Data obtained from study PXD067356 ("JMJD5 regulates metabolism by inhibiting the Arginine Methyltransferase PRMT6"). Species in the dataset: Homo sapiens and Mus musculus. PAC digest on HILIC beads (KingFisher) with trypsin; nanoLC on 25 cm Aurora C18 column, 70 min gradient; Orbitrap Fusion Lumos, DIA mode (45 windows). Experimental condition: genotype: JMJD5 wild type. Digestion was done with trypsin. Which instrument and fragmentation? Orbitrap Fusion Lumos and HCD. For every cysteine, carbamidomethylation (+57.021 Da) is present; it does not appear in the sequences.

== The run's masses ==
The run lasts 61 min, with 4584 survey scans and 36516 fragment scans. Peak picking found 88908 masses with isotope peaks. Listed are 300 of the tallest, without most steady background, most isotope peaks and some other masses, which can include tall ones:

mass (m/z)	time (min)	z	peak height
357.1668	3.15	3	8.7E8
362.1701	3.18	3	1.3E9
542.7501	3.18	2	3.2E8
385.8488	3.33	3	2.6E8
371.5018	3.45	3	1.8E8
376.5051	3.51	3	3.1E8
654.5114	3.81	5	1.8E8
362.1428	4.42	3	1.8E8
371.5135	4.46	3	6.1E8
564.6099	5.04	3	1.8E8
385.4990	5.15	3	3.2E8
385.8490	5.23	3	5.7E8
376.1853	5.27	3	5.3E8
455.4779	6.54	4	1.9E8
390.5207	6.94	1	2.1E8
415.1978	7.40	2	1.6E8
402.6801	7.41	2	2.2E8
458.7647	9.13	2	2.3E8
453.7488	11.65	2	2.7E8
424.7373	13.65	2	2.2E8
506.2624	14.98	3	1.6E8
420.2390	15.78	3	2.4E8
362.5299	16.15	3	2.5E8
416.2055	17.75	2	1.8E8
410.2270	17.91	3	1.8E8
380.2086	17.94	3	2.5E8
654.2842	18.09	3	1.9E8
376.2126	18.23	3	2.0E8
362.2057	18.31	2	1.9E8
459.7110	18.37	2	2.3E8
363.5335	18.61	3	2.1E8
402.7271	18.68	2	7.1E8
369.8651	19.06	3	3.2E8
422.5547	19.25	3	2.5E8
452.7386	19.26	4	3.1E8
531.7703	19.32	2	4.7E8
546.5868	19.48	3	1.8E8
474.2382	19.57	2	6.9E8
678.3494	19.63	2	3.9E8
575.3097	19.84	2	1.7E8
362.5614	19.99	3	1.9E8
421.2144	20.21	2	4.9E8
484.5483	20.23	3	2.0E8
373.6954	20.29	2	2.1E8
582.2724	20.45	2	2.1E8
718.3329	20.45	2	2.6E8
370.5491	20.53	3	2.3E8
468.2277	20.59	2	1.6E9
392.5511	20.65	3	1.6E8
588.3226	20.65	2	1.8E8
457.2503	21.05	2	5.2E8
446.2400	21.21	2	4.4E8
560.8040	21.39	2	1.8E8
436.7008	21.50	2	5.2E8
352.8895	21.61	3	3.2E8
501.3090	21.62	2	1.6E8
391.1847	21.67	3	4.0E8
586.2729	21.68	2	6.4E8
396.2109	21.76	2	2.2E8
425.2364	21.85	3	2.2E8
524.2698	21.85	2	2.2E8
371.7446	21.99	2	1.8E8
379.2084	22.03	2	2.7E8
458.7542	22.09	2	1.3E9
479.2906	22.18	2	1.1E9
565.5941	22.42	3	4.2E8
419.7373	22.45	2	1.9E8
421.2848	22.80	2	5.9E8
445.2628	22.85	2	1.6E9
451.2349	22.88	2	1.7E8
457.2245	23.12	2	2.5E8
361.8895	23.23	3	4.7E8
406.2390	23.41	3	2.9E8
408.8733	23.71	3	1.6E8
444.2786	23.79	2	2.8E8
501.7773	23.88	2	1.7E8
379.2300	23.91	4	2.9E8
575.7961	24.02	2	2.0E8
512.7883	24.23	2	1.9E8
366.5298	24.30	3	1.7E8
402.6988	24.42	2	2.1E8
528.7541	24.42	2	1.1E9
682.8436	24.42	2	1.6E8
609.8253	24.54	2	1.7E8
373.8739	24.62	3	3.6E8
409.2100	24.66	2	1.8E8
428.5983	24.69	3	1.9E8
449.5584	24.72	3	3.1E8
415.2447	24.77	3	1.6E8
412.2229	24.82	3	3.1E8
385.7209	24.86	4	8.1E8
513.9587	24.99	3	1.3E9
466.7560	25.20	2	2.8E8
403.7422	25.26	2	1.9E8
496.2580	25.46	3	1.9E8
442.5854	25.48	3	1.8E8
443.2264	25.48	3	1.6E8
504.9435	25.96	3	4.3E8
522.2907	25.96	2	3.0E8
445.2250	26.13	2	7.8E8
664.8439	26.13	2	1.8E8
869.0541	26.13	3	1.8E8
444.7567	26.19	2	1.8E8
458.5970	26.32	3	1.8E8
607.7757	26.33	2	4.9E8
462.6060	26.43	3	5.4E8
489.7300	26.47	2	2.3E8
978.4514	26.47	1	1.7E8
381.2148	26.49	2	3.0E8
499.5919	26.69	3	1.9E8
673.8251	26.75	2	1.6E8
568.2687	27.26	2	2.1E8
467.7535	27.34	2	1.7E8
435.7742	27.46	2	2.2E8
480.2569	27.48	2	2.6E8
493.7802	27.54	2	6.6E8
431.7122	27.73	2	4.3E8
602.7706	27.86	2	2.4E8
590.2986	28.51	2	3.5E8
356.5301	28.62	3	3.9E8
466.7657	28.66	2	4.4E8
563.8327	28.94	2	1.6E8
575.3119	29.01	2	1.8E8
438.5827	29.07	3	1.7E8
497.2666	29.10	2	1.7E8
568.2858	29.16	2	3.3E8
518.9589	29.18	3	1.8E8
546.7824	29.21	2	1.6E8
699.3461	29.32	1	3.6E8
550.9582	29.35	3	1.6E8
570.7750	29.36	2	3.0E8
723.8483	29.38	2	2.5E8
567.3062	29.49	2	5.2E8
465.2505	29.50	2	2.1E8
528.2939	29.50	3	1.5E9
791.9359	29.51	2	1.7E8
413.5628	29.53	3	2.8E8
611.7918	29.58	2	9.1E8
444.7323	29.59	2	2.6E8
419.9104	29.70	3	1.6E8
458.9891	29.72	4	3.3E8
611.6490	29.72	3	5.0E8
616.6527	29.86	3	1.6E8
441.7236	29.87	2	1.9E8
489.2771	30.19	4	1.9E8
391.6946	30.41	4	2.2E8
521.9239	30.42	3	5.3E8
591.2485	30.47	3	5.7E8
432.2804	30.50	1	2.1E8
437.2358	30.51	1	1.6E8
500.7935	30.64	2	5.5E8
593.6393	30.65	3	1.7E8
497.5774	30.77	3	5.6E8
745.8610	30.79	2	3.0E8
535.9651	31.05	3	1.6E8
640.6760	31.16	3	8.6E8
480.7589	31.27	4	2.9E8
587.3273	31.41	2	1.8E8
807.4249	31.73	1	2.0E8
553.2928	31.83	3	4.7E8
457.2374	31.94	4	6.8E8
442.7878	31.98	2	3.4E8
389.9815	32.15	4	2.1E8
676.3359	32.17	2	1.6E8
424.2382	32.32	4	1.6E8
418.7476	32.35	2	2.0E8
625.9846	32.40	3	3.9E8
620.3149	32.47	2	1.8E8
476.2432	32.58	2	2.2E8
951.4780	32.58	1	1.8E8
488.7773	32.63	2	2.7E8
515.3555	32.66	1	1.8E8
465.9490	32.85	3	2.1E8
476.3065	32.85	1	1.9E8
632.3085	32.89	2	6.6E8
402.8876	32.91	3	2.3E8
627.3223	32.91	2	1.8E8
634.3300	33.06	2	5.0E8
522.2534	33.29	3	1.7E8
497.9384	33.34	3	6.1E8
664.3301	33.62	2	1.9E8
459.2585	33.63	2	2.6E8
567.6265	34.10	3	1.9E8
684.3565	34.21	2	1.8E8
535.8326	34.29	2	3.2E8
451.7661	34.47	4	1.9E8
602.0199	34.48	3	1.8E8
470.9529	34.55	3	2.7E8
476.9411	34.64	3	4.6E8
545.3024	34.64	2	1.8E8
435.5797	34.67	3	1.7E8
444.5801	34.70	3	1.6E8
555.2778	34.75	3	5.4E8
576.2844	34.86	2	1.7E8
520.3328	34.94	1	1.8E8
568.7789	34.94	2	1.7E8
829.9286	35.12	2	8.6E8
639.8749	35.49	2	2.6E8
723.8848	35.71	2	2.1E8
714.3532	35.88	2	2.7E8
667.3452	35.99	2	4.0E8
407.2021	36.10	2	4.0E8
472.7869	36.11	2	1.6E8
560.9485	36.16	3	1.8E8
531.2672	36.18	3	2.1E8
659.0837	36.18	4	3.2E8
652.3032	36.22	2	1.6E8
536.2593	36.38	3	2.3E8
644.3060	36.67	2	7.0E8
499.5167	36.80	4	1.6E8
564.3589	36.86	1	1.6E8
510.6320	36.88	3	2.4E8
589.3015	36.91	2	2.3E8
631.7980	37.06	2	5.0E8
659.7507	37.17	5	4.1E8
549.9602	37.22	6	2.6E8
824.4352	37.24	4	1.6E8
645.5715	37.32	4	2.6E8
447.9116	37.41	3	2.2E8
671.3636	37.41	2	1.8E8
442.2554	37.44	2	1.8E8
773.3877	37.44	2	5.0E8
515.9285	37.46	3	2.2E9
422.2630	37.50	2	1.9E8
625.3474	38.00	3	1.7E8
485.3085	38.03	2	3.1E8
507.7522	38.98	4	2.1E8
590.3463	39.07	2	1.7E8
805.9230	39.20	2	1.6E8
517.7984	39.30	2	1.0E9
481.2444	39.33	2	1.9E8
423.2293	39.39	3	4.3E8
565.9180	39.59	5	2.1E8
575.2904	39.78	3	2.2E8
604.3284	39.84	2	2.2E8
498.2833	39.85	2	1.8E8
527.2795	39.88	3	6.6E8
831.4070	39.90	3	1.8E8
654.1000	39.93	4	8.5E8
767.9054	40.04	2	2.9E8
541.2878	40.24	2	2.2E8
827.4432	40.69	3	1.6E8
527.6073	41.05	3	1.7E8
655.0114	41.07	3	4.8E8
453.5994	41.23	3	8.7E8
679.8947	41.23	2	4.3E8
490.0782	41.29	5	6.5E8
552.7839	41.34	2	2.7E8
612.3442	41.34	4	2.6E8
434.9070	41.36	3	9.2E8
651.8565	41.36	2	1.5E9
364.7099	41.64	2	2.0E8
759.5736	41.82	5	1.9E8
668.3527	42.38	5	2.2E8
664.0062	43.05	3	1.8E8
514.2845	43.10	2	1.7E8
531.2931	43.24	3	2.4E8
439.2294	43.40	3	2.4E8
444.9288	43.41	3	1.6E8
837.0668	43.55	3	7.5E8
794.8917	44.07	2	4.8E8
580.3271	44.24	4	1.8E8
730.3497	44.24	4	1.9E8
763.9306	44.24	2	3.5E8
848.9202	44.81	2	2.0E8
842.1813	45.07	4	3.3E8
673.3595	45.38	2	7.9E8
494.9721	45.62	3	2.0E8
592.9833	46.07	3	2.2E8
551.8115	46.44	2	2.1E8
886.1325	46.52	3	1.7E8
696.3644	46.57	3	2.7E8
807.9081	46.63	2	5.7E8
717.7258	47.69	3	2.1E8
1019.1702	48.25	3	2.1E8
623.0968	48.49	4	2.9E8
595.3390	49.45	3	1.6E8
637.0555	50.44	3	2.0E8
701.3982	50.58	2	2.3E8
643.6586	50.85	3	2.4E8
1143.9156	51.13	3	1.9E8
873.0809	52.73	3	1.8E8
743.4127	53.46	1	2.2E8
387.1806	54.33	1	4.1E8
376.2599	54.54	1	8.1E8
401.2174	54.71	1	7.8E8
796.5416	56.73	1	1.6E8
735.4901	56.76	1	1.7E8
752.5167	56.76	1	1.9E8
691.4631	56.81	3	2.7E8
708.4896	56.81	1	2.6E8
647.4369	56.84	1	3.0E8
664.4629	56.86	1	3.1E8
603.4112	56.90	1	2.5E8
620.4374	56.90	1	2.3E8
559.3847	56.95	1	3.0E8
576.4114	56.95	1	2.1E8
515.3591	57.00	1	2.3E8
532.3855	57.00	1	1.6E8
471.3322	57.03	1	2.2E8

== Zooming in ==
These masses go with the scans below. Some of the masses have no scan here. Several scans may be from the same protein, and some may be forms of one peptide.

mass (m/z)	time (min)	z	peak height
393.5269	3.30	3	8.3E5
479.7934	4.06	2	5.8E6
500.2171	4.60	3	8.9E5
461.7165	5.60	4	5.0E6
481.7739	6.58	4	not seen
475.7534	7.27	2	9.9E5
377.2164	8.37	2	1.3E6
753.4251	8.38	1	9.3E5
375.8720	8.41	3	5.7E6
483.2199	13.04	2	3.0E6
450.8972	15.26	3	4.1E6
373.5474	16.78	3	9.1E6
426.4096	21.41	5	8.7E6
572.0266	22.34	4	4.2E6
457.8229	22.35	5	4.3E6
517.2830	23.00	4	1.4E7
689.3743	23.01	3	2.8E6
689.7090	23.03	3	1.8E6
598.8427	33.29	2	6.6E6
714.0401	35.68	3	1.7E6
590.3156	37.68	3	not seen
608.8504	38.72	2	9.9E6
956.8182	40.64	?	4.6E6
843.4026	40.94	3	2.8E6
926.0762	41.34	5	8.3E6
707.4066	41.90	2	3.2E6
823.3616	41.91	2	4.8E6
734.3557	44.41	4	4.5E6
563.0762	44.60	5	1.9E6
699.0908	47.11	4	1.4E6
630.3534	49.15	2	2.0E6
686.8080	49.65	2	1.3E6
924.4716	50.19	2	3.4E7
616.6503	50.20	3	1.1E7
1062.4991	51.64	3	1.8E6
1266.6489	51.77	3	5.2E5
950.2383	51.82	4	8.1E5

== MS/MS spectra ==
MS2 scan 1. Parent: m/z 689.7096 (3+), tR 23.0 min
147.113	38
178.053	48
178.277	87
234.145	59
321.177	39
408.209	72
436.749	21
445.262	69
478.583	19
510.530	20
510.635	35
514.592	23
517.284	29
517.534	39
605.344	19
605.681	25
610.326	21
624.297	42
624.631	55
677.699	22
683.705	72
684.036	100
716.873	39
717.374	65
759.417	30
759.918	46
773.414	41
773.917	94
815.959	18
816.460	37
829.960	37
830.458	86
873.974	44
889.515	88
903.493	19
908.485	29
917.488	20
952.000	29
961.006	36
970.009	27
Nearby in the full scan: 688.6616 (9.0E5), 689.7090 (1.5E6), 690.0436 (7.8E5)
Sequence: HDRVVPQSRASAQIISSSK selected as M+1
Confidence: 85%
Source protein: Ubiquitin carboxyl-terminal hydrolase 53 (USP53, Q70EK8)
Labelled peaks:
y1: 147.113
y2: 234.145
y3: 321.177
y4: 408.209
y17³⁺: 605.344
y17³⁺ 13C: 605.681
parent-NH3³⁺: 683.705
parent-NH3³⁺ 13C: 684.036
b13²⁺: 716.873
b13²⁺ 13C: 717.374
b14²⁺: 773.414
b14²⁺ 13C: 773.917
b15²⁺: 829.960
b15²⁺ 13C: 830.458
b18-NH3²⁺: 952.000

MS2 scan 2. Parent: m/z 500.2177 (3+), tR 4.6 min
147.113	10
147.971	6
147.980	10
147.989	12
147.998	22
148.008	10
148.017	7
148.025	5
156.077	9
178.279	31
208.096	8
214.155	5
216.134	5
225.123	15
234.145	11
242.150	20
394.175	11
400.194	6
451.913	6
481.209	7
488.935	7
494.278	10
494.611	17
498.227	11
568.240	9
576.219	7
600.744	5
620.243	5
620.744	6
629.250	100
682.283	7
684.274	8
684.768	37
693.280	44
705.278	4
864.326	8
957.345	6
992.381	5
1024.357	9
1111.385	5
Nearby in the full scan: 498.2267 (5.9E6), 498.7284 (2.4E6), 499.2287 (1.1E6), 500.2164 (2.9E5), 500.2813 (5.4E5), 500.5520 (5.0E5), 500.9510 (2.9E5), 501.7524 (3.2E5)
Sequence: LQGSRCDNSSCSK
Confidence: 99%
Source protein: Ubiquitin carboxyl-terminal hydrolase 54 (USP54, Q70EL1)
Labelled peaks:
y1: 147.113
a2: 214.155
y2-H2O: 216.134
b2-NH3: 225.123
y2: 234.145
b2: 242.150
y3: 394.175
y4: 481.209
y5: 568.240
y10²⁺: 600.744
y11-H2O²⁺: 620.243
y11-NH3²⁺: 620.744
y11²⁺: 629.250
y6: 682.283
y12-H2O²⁺: 684.274
y12-NH3²⁺: 684.768
y12²⁺: 693.280
y8: 957.345

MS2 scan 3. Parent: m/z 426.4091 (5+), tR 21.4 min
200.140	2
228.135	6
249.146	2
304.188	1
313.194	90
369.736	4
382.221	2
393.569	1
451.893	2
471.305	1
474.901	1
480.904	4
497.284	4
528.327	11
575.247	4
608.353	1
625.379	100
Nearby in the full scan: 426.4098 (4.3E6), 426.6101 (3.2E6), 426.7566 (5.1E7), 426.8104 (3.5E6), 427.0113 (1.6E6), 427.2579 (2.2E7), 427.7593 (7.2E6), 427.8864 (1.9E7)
Sequence: FPTDNISSSNRSHSHTGVGK
Confidence: 60%
Source protein: Ubiquitin carboxyl-terminal hydrolase 53 (USP53, Q70EK8), if the peptide is right
Labelled peaks:
y13³⁺: 451.893
y14³⁺: 480.904
b5: 575.247

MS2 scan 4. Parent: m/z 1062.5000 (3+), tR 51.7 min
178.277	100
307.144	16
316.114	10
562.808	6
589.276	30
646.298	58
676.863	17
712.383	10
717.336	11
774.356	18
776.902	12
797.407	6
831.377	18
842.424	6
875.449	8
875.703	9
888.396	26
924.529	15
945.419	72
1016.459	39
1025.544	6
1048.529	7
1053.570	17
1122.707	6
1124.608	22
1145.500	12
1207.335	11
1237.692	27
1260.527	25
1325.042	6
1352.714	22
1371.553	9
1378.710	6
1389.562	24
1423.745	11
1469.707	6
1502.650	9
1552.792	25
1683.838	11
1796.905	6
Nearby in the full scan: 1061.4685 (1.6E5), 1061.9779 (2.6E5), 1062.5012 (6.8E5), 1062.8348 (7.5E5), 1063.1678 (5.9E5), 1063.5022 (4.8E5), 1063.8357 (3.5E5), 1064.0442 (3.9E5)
Sequence: VDLAQRLQEALDAEMLEDEAGGGGAGPGGACK
Confidence: 99%
Source protein: Heterogeneous nuclear ribonucleoprotein U-like protein 2 (HNRNPUL2, Q1KMD3)
Labelled peaks:
y2: 307.144
internal DAE: 316.114
b10²⁺: 562.808
y6: 589.276
y7: 646.298
b12²⁺: 676.863
b13²⁺: 712.383
y8: 717.336
y9: 774.356
b14²⁺: 776.902
y10: 831.377
b15²⁺: 842.424
y11: 888.396
b8: 924.529
y12: 945.419
y13: 1016.459
b9: 1053.570
b10: 1124.608
y14: 1145.500
b11: 1237.692
y15: 1260.527
b12: 1352.714
y16-H2O: 1371.553
y16: 1389.562
b13: 1423.745
y17: 1502.650
b14: 1552.792
b15: 1683.838

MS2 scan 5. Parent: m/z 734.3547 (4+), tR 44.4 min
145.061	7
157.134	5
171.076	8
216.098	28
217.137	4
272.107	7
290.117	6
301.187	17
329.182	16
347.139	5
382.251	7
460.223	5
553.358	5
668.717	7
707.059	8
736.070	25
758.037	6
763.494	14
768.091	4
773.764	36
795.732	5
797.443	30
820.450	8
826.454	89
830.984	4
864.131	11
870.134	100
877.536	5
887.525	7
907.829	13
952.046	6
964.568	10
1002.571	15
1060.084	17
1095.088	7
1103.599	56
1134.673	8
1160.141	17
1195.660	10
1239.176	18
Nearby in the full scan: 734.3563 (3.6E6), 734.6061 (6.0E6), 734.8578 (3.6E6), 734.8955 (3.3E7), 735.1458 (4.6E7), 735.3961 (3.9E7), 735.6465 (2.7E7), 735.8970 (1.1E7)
Sequence: FSEWLNIENSERTGLPFHVDNSASGK
Confidence: 60%
Source protein: Ubiquitin carboxyl-terminal hydrolase 53 (USP53, Q70EK8), if the peptide is right
Labelled peaks:
y21³⁺: 758.037
y22³⁺: 795.732
Another precursor seems to contribute: SGAIMSALSDTEIQREIGISNPLHRLK (4+, m/z 734.89): b2 145.061, b3 216.098, b4 329.182, b5 460.223, y4 553.358, y6 763.494, y7 877.536, y8 964.568, y10 1134.673

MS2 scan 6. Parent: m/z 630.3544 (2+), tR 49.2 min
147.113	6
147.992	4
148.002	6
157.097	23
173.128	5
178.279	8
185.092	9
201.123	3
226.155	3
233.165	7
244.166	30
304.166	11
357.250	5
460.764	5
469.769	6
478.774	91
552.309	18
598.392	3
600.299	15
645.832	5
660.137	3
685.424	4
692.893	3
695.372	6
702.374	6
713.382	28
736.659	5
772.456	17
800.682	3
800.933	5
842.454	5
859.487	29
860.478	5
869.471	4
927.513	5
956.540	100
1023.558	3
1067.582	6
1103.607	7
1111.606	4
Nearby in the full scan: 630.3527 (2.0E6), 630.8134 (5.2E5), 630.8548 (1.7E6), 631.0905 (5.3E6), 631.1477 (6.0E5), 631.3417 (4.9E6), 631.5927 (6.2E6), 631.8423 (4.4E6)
Sequence: [Carbamyl]-LFPSSSLQIPK
Confidence: 85%
Source protein: Ubiquitin carboxyl-terminal hydrolase 53 (USP53, Q70EK8)
Labelled peaks:
y1: 147.113
b1: 157.097
internal SL-CO: 173.128
internal PS: 185.092
internal SL: 201.123
y2-H2O: 226.155
y2: 244.166
b2: 304.166
y3: 357.250
y9-H2O²⁺: 469.769
y9²⁺: 478.774
y10²⁺: 552.309
y5: 598.392
internal PSSSLQ: 600.299
y6: 685.424
y7: 772.456
y8-NH3: 842.454
y8: 859.487
y9: 956.540
y10: 1103.607

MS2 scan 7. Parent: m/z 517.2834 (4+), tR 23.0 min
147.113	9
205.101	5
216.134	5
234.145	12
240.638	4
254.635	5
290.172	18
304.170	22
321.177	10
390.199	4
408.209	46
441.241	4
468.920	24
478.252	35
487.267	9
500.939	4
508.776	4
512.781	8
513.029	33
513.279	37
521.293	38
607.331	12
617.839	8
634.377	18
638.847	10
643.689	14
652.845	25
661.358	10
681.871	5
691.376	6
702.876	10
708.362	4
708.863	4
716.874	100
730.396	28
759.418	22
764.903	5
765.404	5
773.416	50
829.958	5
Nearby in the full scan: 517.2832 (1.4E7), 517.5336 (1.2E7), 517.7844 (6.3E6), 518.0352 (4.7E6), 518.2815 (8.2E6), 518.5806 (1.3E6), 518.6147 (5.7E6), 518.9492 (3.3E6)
Sequence: HDRVVPQSRASAQIISSSK
Confidence: 99%
Source protein: Ubiquitin carboxyl-terminal hydrolase 53 (USP53, Q70EK8)
Labelled peaks:
y1: 147.113
b3²⁺: 205.101
y2-H2O: 216.134
y2: 234.145
b4²⁺: 254.635
b5²⁺: 304.170
y3: 321.177
y4-H2O: 390.199
y4: 408.209
b13³⁺: 478.252
y14³⁺: 487.267
parent-H2O⁴⁺: 512.781
parent-NH3⁴⁺: 513.029
parent-NH3⁴⁺ 13C: 513.279
y5: 521.293
b5: 607.331
y12²⁺: 617.839
y6: 634.377
y18³⁺: 643.689
b12²⁺: 652.845
y13²⁺: 681.871
b13-NH3²⁺: 708.362
b13-NH3²⁺ 13C: 708.863
b13²⁺: 716.874
y14²⁺: 730.396
b14-NH3²⁺: 764.903
b14-NH3²⁺ 13C: 765.404
b14²⁺: 773.416
b15²⁺: 829.958

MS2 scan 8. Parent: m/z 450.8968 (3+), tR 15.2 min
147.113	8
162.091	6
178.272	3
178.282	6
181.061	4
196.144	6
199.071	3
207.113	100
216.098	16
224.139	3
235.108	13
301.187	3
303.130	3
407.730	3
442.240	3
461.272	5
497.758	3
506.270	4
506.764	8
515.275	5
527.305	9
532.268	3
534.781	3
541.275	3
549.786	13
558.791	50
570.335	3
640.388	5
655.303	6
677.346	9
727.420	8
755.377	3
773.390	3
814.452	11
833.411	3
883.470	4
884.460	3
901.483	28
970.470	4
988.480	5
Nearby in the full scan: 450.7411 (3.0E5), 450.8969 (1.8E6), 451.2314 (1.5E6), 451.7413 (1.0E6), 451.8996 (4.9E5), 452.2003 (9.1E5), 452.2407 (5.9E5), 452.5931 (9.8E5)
Sequence: SFSQSSSLSRHK
Confidence: 99%
Source protein: Zinc finger protein 655 (ZNF655, Q8N720)
Labelled peaks:
y1: 147.113
a2: 207.113
internal SQ: 216.098
b2: 235.108
internal SQS: 303.130
y7²⁺: 407.730
y8-H2O²⁺: 442.240
y9-H2O²⁺: 506.270
y9-NH3²⁺: 506.764
y9²⁺: 515.275
y4: 527.305
y10-H2O²⁺: 549.786
y10²⁺: 558.791
y5: 640.388
y6: 727.420
y7: 814.452
y8-H2O: 883.470
y8-NH3: 884.460
y8: 901.483

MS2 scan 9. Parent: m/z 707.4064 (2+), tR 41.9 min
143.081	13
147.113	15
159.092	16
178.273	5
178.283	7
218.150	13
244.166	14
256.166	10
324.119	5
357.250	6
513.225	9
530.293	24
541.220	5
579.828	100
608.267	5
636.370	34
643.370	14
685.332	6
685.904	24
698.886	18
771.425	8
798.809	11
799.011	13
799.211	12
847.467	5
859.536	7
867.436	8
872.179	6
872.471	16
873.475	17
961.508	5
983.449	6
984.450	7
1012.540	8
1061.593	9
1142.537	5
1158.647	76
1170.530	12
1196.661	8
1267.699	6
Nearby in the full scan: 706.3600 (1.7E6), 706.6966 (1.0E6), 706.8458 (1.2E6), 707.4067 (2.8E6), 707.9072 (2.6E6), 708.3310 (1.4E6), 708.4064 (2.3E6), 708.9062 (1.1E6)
Sequence: [Carbamyl]-VLPSDTLRSALAK
Confidence: 85%
Source protein: Ubiquitin carboxyl-terminal hydrolase 54 (USP54, Q70EL1)
Labelled peaks:
b1: 143.081
y1: 147.113
y2: 218.150
b2: 256.166
y11²⁺: 579.828
y12²⁺: 636.370
parent-NH3²⁺: 698.886
y8: 859.536
b9: 1012.540
y10: 1061.593
y11: 1158.647
b11: 1196.661
b12: 1267.699

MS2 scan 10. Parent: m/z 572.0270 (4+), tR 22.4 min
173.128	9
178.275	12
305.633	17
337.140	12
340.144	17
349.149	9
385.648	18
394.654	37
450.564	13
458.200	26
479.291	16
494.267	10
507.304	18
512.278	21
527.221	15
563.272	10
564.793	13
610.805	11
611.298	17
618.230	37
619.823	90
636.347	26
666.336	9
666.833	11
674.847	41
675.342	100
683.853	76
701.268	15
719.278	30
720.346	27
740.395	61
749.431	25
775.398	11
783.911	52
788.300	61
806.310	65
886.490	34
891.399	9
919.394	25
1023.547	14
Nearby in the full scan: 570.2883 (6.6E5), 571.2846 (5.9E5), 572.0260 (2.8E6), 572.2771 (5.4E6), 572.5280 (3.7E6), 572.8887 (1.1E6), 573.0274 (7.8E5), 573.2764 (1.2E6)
Sequence: ERGDCTSLQSQHHLEGFRK
Confidence: 99%
Source protein: Ubiquitin carboxyl-terminal hydrolase 53 (USP53, Q70EK8)
Labelled peaks:
b7-H2O²⁺: 394.654
b4: 458.200
y4: 507.304
y8²⁺: 512.278
b5: 618.230
y10²⁺: 619.823
y5: 636.347
y11-H2O²⁺: 674.847
y11-NH3²⁺: 675.342
y11²⁺: 683.853
b6-H2O: 701.268
b6: 719.278
y12²⁺: 740.395
y6: 749.431
y13-NH3²⁺: 775.398
y13²⁺: 783.911
b7-H2O: 788.300
b7: 806.310
y7: 886.490
a8: 891.399
b8: 919.394
y8: 1023.547

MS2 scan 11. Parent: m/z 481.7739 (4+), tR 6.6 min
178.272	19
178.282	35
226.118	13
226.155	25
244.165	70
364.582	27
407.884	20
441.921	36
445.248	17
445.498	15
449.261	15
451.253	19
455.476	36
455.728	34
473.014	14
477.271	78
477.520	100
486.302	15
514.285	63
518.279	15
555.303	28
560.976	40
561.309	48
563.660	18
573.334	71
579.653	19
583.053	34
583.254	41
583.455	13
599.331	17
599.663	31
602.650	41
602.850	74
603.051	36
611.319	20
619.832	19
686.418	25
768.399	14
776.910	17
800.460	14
Sequence: RQHSPRHKPNISNKPK
Confidence: 90%
Source protein: Ubiquitin carboxyl-terminal hydrolase 53 (USP53, Q70EK8)
Labelled peaks:
y2-H2O: 226.155
y2: 244.165
y8²⁺: 449.261
b11³⁺: 451.253
parent-H2O⁴⁺: 477.271
parent-NH3⁴⁺: 477.520
y4: 486.302
b8²⁺: 514.285
b13³⁺: 518.279
b14³⁺: 560.976
b14³⁺ 13C: 561.309
y5: 573.334
b10-NH3²⁺: 611.319
b10²⁺: 619.832
y6: 686.418
b13-NH3²⁺: 768.399
b13²⁺: 776.910
y7: 800.460

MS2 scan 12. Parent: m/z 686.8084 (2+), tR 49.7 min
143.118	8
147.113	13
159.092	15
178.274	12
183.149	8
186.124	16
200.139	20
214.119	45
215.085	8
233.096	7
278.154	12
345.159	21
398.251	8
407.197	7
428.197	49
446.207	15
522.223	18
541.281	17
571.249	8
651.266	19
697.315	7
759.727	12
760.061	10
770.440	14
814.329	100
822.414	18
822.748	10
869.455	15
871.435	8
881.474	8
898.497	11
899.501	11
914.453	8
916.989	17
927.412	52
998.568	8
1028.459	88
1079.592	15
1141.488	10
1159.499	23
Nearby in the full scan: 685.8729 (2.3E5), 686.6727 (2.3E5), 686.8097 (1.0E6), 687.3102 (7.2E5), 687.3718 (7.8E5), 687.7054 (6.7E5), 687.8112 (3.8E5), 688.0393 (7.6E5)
Sequence: [Carbamyl]-GLMTIYEDEMK
Confidence: 90%
Source protein: Ubiquitin carboxyl-terminal hydrolase 53 (USP53, Q70EK8)
Labelled peaks:
y1: 147.113
a2: 186.124
b2: 214.119
internal MT-H2O: 215.085
internal MT: 233.096
y2: 278.154
b3: 345.159
y3: 407.197
b4-H2O: 428.197
b4: 446.207
y4: 522.223
b5-H2O: 541.281
y9-H2O²⁺: 571.249
y5: 651.266
y6: 814.329
y7: 927.412
y8: 1028.459
y9-H2O: 1141.488
y9: 1159.499

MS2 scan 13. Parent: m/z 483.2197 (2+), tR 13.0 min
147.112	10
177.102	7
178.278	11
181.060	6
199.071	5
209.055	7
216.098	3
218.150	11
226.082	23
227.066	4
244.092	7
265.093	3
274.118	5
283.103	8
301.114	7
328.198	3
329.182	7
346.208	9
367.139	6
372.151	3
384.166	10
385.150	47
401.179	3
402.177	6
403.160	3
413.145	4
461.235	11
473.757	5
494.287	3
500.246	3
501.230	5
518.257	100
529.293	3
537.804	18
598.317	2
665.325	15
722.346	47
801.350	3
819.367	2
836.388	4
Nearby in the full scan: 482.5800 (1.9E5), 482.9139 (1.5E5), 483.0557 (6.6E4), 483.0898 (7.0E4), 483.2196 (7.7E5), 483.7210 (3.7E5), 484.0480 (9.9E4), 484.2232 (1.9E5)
Sequence: ENGFGDQAK
Confidence: 99%
Source protein: Ubiquitin carboxyl-terminal hydrolase 53 (USP53, Q70EK8)
Labelled peaks:
y1: 147.112
a2: 216.098
y2: 218.150
b2-H2O: 226.082
b2-NH3: 227.066
b2: 244.092
b3-H2O: 283.103
b3: 301.114
y3-H2O: 328.198
y3-NH3: 329.182
y3: 346.208
internal GDQA: 372.151
y4: 461.235
y5-H2O: 500.246
y5-NH3: 501.230
y5: 518.257
y6: 665.325
y7: 722.346
y8-NH3: 819.367
y8: 836.388

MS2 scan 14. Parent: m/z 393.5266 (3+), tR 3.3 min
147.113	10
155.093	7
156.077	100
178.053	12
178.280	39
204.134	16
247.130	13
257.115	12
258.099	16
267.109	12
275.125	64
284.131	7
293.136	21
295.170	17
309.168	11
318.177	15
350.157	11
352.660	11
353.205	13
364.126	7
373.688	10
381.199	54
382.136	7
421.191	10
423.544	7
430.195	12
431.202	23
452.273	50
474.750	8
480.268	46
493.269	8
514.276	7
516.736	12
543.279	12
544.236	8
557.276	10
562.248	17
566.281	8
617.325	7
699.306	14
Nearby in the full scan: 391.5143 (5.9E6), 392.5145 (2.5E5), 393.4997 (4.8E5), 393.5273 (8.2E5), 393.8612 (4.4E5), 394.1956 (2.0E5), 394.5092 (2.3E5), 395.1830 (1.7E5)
Sequence: RSHVHEDNGK
Confidence: 99%
Source protein: Ubiquitin carboxyl-terminal hydrolase 53 (USP53, Q70EK8)
Labelled peaks:
y1: 147.113
y2: 204.134
b5²⁺: 309.168
y3: 318.177
y6²⁺: 350.157
a3: 353.205
internal HED-H2O: 364.126
b6²⁺: 373.688
b3: 381.199
internal HED: 382.136
b7²⁺: 431.202
a4: 452.273
b4: 480.268
b9²⁺: 516.736
y5-H2O: 544.236
y5: 562.248
b5: 617.325
y6: 699.306

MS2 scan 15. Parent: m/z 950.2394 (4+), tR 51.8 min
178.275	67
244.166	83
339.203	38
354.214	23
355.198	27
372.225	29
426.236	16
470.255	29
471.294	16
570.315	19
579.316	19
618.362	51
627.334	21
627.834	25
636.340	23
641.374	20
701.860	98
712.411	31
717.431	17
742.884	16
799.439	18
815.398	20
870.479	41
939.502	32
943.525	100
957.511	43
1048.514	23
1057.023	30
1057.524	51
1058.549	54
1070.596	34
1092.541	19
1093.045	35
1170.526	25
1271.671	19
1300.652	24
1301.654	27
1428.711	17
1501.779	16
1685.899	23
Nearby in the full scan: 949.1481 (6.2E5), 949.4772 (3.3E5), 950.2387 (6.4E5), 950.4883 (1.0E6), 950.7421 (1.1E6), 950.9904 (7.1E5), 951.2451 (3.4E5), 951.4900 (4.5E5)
Sequence: TAAARVAASASLSNMVLAPLQSMQQNQDPEVFVQPK
Confidence: 99%
Source protein: mRNA-decapping enzyme 1A (DCP1A, Q9NPI6)
Labelled peaks:
y2: 244.166
internal PLQ: 339.203
y3-H2O: 354.214
y3-NH3: 355.198
y3: 372.225
internal PLQS: 426.236
b11-H2O²⁺: 470.255
y4: 471.294
b13-H2O²⁺: 570.315
b13²⁺: 579.316
y5: 618.362
b14-H2O²⁺: 627.334
b14-H2O²⁺ 13C: 627.834
b14²⁺: 636.340
b7: 641.374
b15²⁺: 701.860
b8: 712.411
y6: 717.431
b16-NH3²⁺: 742.884
b9: 799.439
b10: 870.479
b11-H2O: 939.502
y8: 943.525
b11: 957.511
y18-NH3²⁺: 1048.514
y18²⁺: 1057.023
y18²⁺ 13C: 1057.524
y9: 1058.549
b12: 1070.596
y19²⁺: 1092.541
y19²⁺ 13C: 1093.045
b14: 1271.671
y11: 1300.652
y11 13C: 1301.654
y12: 1428.711
b16: 1501.779
b18: 1685.899

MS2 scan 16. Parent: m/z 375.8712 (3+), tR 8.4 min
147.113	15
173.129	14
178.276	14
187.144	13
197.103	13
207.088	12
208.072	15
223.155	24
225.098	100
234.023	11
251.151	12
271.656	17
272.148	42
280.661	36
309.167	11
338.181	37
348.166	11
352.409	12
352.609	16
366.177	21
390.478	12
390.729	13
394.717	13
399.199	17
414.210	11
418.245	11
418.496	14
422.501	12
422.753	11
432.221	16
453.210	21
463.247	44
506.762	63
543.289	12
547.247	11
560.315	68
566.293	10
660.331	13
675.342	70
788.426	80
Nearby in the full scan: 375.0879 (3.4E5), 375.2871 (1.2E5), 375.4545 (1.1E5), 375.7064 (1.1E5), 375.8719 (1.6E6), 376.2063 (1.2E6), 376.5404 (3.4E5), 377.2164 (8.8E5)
Sequence: LSHIDQREK
Confidence: 99%
Source protein: Ubiquitin carboxyl-terminal hydrolase 53 (USP53, Q70EK8)
Labelled peaks:
y1: 147.113
a2: 173.129
internal SH-CO: 197.103
internal SH-H2O: 207.088
internal HI-CO: 223.155
internal SH: 225.098
internal HI: 251.151
y4-H2O²⁺: 271.656
y4-NH3²⁺: 272.148
y4²⁺: 280.661
y7³⁺: 309.167
b3: 338.181
internal HID: 366.177
y6²⁺: 394.717
internal QRE: 414.210
internal SHID: 453.210
y7²⁺: 463.247
y8²⁺: 506.762
y4-NH3: 543.289
y4: 560.315
b5: 566.293
y5: 675.342
y6: 788.426

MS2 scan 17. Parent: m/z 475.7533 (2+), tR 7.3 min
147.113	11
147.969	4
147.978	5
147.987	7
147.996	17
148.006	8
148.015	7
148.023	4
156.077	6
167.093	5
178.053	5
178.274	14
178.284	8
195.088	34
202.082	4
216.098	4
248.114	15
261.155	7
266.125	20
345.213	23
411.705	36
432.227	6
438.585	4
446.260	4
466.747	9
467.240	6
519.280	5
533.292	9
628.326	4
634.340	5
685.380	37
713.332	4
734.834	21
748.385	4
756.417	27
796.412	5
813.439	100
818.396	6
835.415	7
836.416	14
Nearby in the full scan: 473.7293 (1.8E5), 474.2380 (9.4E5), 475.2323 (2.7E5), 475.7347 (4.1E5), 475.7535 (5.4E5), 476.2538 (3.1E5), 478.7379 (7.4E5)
Sequence: HGAPRPGMK
Confidence: 99%
Source protein: Ubiquitin carboxyl-terminal hydrolase 54 (USP54, Q70EL1)
Labelled peaks:
y1: 147.113
a2: 167.093
b2: 195.088
b3-H2O: 248.114
b3: 266.125
y4: 432.227
parent-H2O²⁺: 466.747
parent-NH3²⁺: 467.240
b5: 519.280
y6: 685.380
y7: 756.417
y8-NH3: 796.412
y8: 813.439

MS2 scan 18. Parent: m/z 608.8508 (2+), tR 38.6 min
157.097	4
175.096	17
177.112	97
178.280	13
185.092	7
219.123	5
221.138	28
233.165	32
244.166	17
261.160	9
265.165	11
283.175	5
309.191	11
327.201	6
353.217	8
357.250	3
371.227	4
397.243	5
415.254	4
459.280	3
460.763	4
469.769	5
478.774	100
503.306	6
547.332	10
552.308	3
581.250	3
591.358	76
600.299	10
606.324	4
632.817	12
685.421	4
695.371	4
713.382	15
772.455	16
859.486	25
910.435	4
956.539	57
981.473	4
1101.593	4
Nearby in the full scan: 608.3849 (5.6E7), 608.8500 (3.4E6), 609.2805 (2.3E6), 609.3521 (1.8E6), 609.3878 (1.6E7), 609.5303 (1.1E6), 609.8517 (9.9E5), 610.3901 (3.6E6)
Relative to scan 6, this peptide measures about 43.01 Da lighter. The peaks in common include that scan's y2, y3, y6, y7, y8, y9, y9²⁺ and y10²⁺. Shifted by that mass: scan 6's b2 to 261.160.
Sequence: LFPSSSLQIPK
Confidence: 99%
Source protein: Ubiquitin carboxyl-terminal hydrolase 53 (USP53, Q70EK8)
Labelled peaks:
internal PS-CO: 157.097
internal PS: 185.092
a2: 233.165
y2: 244.166
b2: 261.160
y3: 357.250
y9-H2O²⁺: 469.769
y9²⁺: 478.774
y10²⁺: 552.308
internal PSSSLQ: 600.299
y6: 685.421
y7: 772.455
y8: 859.486
y9: 956.539

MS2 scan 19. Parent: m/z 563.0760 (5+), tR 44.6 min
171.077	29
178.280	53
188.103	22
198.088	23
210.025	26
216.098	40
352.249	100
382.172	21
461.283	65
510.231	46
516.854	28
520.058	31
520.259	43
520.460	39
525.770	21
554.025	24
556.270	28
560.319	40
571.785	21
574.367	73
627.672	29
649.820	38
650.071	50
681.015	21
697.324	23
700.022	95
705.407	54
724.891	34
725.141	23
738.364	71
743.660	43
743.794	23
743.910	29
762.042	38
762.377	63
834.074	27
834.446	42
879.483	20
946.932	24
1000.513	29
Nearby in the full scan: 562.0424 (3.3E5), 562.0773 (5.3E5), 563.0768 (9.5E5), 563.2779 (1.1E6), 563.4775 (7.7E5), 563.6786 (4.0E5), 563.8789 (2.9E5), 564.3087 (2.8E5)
Sequence: QSPSQAN[Deamidated]GCSDHRPIDILEMLSRAK
Confidence: 70%
Source protein: mRNA-decapping enzyme 1A (DCP1A, Q9NPI6), if the peptide is right
Labelled peaks:
a2: 188.103
b2-H2O: 198.088
b2: 216.098
b4-H2O: 382.172
y4: 461.283
b5-H2O: 510.231
y23⁵⁺: 520.058
y23⁵⁺ 13C: 520.259
y23⁵⁺ 13C2: 520.460
y14³⁺: 560.319
y5: 574.367
y16³⁺: 627.672
y17³⁺: 681.015
y18³⁺: 700.022
y6: 705.407
y19³⁺: 738.364
y20³⁺: 762.042
y20³⁺ 13C: 762.377
y7: 834.446

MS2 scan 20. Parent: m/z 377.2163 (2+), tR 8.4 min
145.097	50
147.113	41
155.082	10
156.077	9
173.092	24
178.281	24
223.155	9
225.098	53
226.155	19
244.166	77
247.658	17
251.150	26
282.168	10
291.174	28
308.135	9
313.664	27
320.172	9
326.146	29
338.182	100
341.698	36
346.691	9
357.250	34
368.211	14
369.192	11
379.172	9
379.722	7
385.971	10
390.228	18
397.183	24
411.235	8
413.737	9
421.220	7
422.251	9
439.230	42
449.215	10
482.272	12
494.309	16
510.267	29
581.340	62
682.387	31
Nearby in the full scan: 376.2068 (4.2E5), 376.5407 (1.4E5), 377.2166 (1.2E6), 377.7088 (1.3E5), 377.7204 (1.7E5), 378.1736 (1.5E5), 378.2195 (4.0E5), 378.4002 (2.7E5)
Sequence: ATSHLPK
Confidence: 99%
Source protein: Ubiquitin carboxyl-terminal hydrolase 53 (USP53, Q70EK8)
Labelled peaks:
a2: 145.097
y1: 147.113
b2-H2O: 155.082
b2: 173.092
internal HL-CO: 223.155
internal SH: 225.098
y2-H2O: 226.155
y2: 244.166
y4²⁺: 247.658
internal HL: 251.150
y5-H2O²⁺: 282.168
y5²⁺: 291.174
internal TSH-H2O: 308.135
internal SHL-H2O: 320.172
internal TSH: 326.146
internal SHL: 338.182
y6²⁺: 341.698
y3: 357.250
parent-H2O²⁺: 368.211
b4-H2O: 379.172
b4: 397.183
internal TSHL: 439.230
a5: 482.272
y4: 494.309
b5: 510.267
y5: 581.340
y6: 682.387

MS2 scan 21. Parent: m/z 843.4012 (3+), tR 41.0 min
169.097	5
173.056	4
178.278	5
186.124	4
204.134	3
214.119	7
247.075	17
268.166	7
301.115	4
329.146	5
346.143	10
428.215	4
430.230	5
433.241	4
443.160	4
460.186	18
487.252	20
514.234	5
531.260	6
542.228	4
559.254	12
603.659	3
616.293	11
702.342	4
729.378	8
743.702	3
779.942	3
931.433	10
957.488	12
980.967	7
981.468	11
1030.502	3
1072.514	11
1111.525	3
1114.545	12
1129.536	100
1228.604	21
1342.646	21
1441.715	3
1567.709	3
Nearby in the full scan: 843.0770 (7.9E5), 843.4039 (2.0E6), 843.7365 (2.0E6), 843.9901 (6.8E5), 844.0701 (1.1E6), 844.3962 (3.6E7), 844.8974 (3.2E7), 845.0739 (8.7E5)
Sequence: [Carbamyl]-EQPAVVGLDSEEMERLPGDASQK
Confidence: 40%
Source protein: mRNA-decapping enzyme 1A (DCP1A, Q9NPI6), if the peptide is right
Labelled peaks:
b1: 173.056
b2: 301.115
y4: 433.241
y7: 702.342
y17²⁺: 931.433
y18²⁺: 980.967
y18²⁺ 13C: 981.468
y19²⁺: 1030.502
y21²⁺: 1114.545
y12-H2O: 1342.646

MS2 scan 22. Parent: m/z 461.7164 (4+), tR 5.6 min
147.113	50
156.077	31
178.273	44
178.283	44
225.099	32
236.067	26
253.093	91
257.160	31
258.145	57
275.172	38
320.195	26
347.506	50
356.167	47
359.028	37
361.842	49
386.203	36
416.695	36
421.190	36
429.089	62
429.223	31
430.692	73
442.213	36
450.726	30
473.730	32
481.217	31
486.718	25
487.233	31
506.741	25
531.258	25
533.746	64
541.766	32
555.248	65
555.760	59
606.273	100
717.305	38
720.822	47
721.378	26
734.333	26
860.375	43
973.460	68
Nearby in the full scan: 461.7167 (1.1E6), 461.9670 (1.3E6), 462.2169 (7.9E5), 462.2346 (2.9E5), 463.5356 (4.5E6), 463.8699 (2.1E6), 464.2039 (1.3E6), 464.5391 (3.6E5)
Sequence: DHNAREHIHQSDEQK
Confidence: 99%
Source protein: Ubiquitin carboxyl-terminal hydrolase 53 (USP53, Q70EK8)
Labelled peaks:
y1: 147.113
a2: 225.099
b2: 253.093
y2-H2O: 257.160
y2-NH3: 258.145
y2: 275.172
y3-H2O: 386.203
b7²⁺: 430.692
b8²⁺: 487.233
y13³⁺: 531.258
b9²⁺: 555.760
y5: 606.273
y6-NH3: 717.305
b12²⁺: 720.822
y6: 734.333
b7: 860.375
b8: 973.460

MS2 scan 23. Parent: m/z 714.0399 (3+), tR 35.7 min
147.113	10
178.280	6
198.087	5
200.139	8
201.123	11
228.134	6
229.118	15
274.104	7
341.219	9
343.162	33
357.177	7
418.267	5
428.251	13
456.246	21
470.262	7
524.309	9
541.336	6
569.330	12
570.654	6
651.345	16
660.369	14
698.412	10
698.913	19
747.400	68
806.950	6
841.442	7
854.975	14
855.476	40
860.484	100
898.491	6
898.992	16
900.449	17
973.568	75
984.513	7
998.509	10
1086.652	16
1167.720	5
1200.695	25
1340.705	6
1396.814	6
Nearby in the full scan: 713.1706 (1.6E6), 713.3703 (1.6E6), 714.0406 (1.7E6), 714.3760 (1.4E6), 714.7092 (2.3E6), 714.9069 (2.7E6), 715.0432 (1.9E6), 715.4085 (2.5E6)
Sequence: ASGESPSEPMPTGRVVGILQK
Confidence: 90%
Source protein: DIS3-like exonuclease 1 (DIS3L, Q8TF46)
Labelled peaks:
y1: 147.113
b3-H2O: 198.087
y5-NH3: 541.336
y13²⁺: 698.412
y16²⁺: 854.975
y17²⁺: 898.491
y11: 1167.720
Another precursor seems to contribute: VENLLLSNQGTIK (2+, m/z 714.91): b2 229.118, b3 343.162, y4 418.267, b4 456.246, b5 569.330, y6 660.369, y7 747.400, y8 860.484, y9 973.568, y10 1086.652, y11 1200.695

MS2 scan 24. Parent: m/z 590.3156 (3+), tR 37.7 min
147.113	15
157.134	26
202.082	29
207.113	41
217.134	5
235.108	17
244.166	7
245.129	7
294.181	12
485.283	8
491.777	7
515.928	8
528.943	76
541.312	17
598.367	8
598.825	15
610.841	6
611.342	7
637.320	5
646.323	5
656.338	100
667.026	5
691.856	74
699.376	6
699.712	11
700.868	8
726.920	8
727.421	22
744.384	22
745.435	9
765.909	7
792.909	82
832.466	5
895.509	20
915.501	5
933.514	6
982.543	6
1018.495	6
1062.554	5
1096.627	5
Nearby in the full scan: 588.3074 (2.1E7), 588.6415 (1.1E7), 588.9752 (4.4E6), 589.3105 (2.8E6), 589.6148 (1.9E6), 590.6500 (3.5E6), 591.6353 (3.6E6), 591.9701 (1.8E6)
Sequence: ALPSDNIRHALAESFK
Confidence: 90%
Source protein: Ubiquitin carboxyl-terminal hydrolase 53 (USP53, Q70EK8)
Labelled peaks:
y1: 147.113
a2: 157.134
y2: 294.181
y14³⁺: 528.943
y12-H2O²⁺: 691.856
y12²⁺: 700.868
y13²⁺: 744.384
y14²⁺: 792.909

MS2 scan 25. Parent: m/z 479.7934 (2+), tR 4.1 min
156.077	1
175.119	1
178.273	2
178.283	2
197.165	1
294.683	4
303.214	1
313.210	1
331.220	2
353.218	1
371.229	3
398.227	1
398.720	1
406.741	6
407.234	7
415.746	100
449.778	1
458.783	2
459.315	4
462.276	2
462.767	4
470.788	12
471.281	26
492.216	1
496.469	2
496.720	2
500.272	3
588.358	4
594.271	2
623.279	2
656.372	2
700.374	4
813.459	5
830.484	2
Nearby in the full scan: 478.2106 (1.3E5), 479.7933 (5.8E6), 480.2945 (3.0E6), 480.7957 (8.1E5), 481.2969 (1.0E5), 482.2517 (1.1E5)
Sequence: GSLIERKR
Confidence: 60%
Source protein: Ubiquitin carboxyl-terminal hydrolase 54 (USP54, Q70EL1), if the peptide is right
Labelled peaks:
y1: 175.119
y4²⁺: 294.683
y2: 303.214
b4-H2O: 353.218
b4: 371.229
y3: 459.315
parent-H2O²⁺: 470.788
parent-NH3²⁺: 471.281
b5: 500.272
y4: 588.358
b6: 656.372

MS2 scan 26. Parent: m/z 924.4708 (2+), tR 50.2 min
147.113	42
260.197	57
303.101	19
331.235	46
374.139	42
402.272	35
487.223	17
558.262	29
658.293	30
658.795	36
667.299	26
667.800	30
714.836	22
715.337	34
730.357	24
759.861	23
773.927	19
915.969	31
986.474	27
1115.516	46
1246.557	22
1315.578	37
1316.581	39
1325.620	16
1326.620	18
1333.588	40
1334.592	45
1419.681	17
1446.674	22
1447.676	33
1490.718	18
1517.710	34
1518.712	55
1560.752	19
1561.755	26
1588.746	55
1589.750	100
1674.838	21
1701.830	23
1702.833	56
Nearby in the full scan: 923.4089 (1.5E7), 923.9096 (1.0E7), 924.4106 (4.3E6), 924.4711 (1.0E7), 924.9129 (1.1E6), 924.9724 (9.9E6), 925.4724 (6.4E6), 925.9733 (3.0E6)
Sequence: [Acetyl]-MEALSRAGQEMSLAALK
Confidence: 99%
Source protein: mRNA-decapping enzyme 1A (DCP1A, Q9NPI6)
Labelled peaks:
y1: 147.113
y2: 260.197
b2: 303.101
y3: 331.235
b3: 374.139
y4: 402.272
b4: 487.223
b10²⁺: 558.262
b12-H2O²⁺: 658.293
b12-H2O²⁺ 13C: 658.795
b12²⁺: 667.299
b12²⁺ 13C: 667.800
b13-H2O²⁺: 714.836
b13-H2O²⁺ 13C: 715.337
b6: 730.357
b9: 986.474
b10: 1115.516
b11: 1246.557
b12-H2O: 1315.578
b12-H2O 13C: 1316.581
b12: 1333.588
b12 13C: 1334.592
b13: 1446.674
b13 13C: 1447.676
b14: 1517.710
b14 13C: 1518.712
a15: 1560.752
a15 13C: 1561.755
b15: 1588.746
b15 13C: 1589.750
b16: 1701.830

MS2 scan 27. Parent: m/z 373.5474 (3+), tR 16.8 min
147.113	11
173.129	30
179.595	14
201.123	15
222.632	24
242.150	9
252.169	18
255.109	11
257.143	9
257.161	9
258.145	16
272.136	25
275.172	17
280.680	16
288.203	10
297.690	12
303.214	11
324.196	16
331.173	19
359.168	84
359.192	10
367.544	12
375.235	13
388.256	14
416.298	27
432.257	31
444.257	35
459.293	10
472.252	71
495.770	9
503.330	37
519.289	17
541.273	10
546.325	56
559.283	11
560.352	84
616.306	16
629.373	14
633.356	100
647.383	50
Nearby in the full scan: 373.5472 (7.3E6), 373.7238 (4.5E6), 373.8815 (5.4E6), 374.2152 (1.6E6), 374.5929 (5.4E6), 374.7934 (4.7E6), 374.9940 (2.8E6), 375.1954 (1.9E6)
Sequence: DRSLSGSLRK
Confidence: 99%
Source protein: Ubiquitin carboxyl-terminal hydrolase 54 (USP54, Q70EL1)
Labelled peaks:
y1: 147.113
internal SL-CO: 173.129
internal SL: 201.123
y4²⁺: 252.169
b2-NH3: 255.109
internal LSG: 258.145
b2: 272.136
y5²⁺: 280.680
y2: 303.214
y6²⁺: 324.196
a3: 331.173
b3: 359.168
parent-H2O³⁺: 367.544
y3: 416.298
a4: 444.257
b4: 472.252
y4: 503.330
b5-H2O: 541.273
b5: 559.283
y5: 560.352
b6: 616.306
y6-H2O: 629.373
y6: 647.383

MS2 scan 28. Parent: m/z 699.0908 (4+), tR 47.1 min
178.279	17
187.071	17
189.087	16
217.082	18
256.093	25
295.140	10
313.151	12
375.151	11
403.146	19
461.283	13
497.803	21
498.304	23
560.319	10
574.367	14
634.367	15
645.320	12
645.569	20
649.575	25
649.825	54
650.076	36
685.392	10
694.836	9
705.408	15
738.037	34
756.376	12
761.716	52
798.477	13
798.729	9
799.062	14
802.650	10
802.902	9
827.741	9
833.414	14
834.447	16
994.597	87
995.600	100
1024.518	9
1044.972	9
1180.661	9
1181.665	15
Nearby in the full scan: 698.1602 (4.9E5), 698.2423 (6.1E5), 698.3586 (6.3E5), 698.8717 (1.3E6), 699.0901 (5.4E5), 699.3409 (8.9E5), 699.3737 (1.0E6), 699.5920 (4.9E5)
Sequence: [Gln->pyro-Glu]-QSPSQANGCSDHRPIDILEMLSRAK
Confidence: 90%
Source protein: mRNA-decapping enzyme 1A (DCP1A, Q9NPI6)
Labelled peaks:
internal PSQ-H2O: 295.140
internal PSQ: 313.151
y4: 461.283
y14³⁺: 560.319
y5: 574.367
y23⁴⁺: 649.575
y23⁴⁺ 13C: 649.825
y23⁴⁺ 13C2: 650.076
parent-NH3⁴⁺: 694.836
y6: 705.408
y19³⁺: 738.037
y20³⁺: 761.716
y22³⁺: 833.414
y7: 834.447
b19²⁺: 1044.972
Another precursor seems to contribute: DTGEPVIYYLVK (2+, m/z 698.87): b2 217.082, b4 403.146, y5 685.392, y6 798.477, y8 994.597, y10 1180.661

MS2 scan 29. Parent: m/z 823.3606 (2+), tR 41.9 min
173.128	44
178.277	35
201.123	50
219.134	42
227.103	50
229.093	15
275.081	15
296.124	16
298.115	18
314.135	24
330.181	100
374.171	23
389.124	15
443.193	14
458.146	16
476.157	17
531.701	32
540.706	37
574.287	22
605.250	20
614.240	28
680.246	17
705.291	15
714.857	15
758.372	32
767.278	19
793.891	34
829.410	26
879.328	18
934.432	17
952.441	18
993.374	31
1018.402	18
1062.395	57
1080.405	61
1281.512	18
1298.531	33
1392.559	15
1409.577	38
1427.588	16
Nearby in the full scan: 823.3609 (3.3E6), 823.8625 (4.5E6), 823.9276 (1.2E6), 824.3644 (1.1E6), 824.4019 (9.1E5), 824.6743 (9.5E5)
Sequence: LSFPESSGFCNNSLS
Confidence: 90%
Source protein: Ubiquitin carboxyl-terminal hydrolase 53 (USP53, Q70EK8)
Labelled peaks:
a2: 173.128
b2: 201.123
y2: 219.134
internal PES-H2O: 296.124
internal PES: 314.135
b3-H2O: 330.181
internal FPE: 374.171
internal CNN: 389.124
internal CNNS: 476.157
b5: 574.287
b9-H2O: 934.432
b9: 952.441
y12-NH3: 1281.512
y12: 1298.531
b13-H2O: 1409.577
b13: 1427.588

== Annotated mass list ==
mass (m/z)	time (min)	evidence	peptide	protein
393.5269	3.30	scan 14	RSHVHEDNGK	USP53
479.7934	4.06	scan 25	GSLIERKR (uncertain)	USP54, if the peptide is right
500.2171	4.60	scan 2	LQGSRCDNSSCSK	USP54
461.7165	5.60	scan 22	DHNAREHIHQSDEQK	USP53
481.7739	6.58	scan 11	RQHSPRHKPNISNKPK	USP53
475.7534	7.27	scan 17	HGAPRPGMK	USP54
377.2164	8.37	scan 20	ATSHLPK	USP53
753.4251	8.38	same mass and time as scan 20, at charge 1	ATSHLPK	USP53
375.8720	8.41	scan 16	LSHIDQREK	USP53
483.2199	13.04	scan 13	ENGFGDQAK	USP53
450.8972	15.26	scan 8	SFSQSSSLSRHK	ZNF655
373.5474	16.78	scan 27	DRSLSGSLRK	USP54
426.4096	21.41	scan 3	FPTDNISSSNRSHSHTGVGK (uncertain)	USP53, if the peptide is right
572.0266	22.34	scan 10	ERGDCTSLQSQHHLEGFRK	USP53
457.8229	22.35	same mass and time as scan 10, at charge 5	ERGDCTSLQSQHHLEGFRK	USP53
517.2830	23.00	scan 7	HDRVVPQSRASAQIISSSK	USP53
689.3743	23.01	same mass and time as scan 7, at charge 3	HDRVVPQSRASAQIISSSK	USP53
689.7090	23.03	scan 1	HDRVVPQSRASAQIISSSK selected as M+1	USP53
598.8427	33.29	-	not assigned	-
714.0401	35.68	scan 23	ASGESPSEPMPTGRVVGILQK	DIS3L
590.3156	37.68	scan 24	ALPSDNIRHALAESFK	USP53
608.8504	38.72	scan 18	LFPSSSLQIPK	USP53
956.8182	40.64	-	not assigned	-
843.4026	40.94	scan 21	[Carbamyl]-EQPAVVGLDSEEMERLPGDASQK (only a guess)	DCP1A, if the peptide is right
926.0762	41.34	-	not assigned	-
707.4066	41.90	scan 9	[Carbamyl]-VLPSDTLRSALAK	USP54
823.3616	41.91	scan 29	LSFPESSGFCNNSLS	USP53
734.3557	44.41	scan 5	FSEWLNIENSERTGLPFHVDNSASGK (uncertain)	USP53, if the peptide is right
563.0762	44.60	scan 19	QSPSQAN[Deamidated]GCSDHRPIDILEMLSRAK (uncertain)	DCP1A, if the peptide is right
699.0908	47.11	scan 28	[Gln->pyro-Glu]-QSPSQANGCSDHRPIDILEMLSRAK	DCP1A
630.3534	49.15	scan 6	[Carbamyl]-LFPSSSLQIPK	USP53
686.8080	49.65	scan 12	[Carbamyl]-GLMTIYEDEMK	USP53
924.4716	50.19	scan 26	[Acetyl]-MEALSRAGQEMSLAALK	DCP1A
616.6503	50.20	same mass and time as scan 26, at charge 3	[Acetyl]-MEALSRAGQEMSLAALK	DCP1A
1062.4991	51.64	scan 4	VDLAQRLQEALDAEMLEDEAGGGGAGPGGACK	HNRNPUL2
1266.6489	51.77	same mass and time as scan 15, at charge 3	TAAARVAASASLSNMVLAPLQSMQQNQDPEVFVQPK	DCP1A
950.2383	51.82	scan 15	TAAARVAASASLSNMVLAPLQSMQQNQDPEVFVQPK	DCP1A

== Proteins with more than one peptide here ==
- Scans 1, 6, 7, 10, 11, 12, 13, 14, 16, 18, 20, 22, 24 and 29: 12 peptides of Ubiquitin carboxyl-terminal hydrolase 53 (USP53, Q70EK8). These scans cover residues 92-107, 393-401, 432-440, 518-536, 603-618, 637-647, 736-754, 783-818, 954-960 and 1059-1073 of its 1073 residues. Scans 3 and 5 may belong here too.
- Scans 2, 9, 17 and 27: 4 peptides of Ubiquitin carboxyl-terminal hydrolase 54 (USP54, Q70EL1). These scans cover residues 93-105, 999-1011, 1152-1161 and 1276-1284 of its 1684 residues. Scan 25 may belong here too.
- Scans 15, 26 and 28: 3 peptides of mRNA-decapping enzyme 1A (DCP1A, Q9NPI6). These scans cover residues 1-17, 141-165 and 441-476 of its 582 residues. Scans 19 and 21 may belong here too.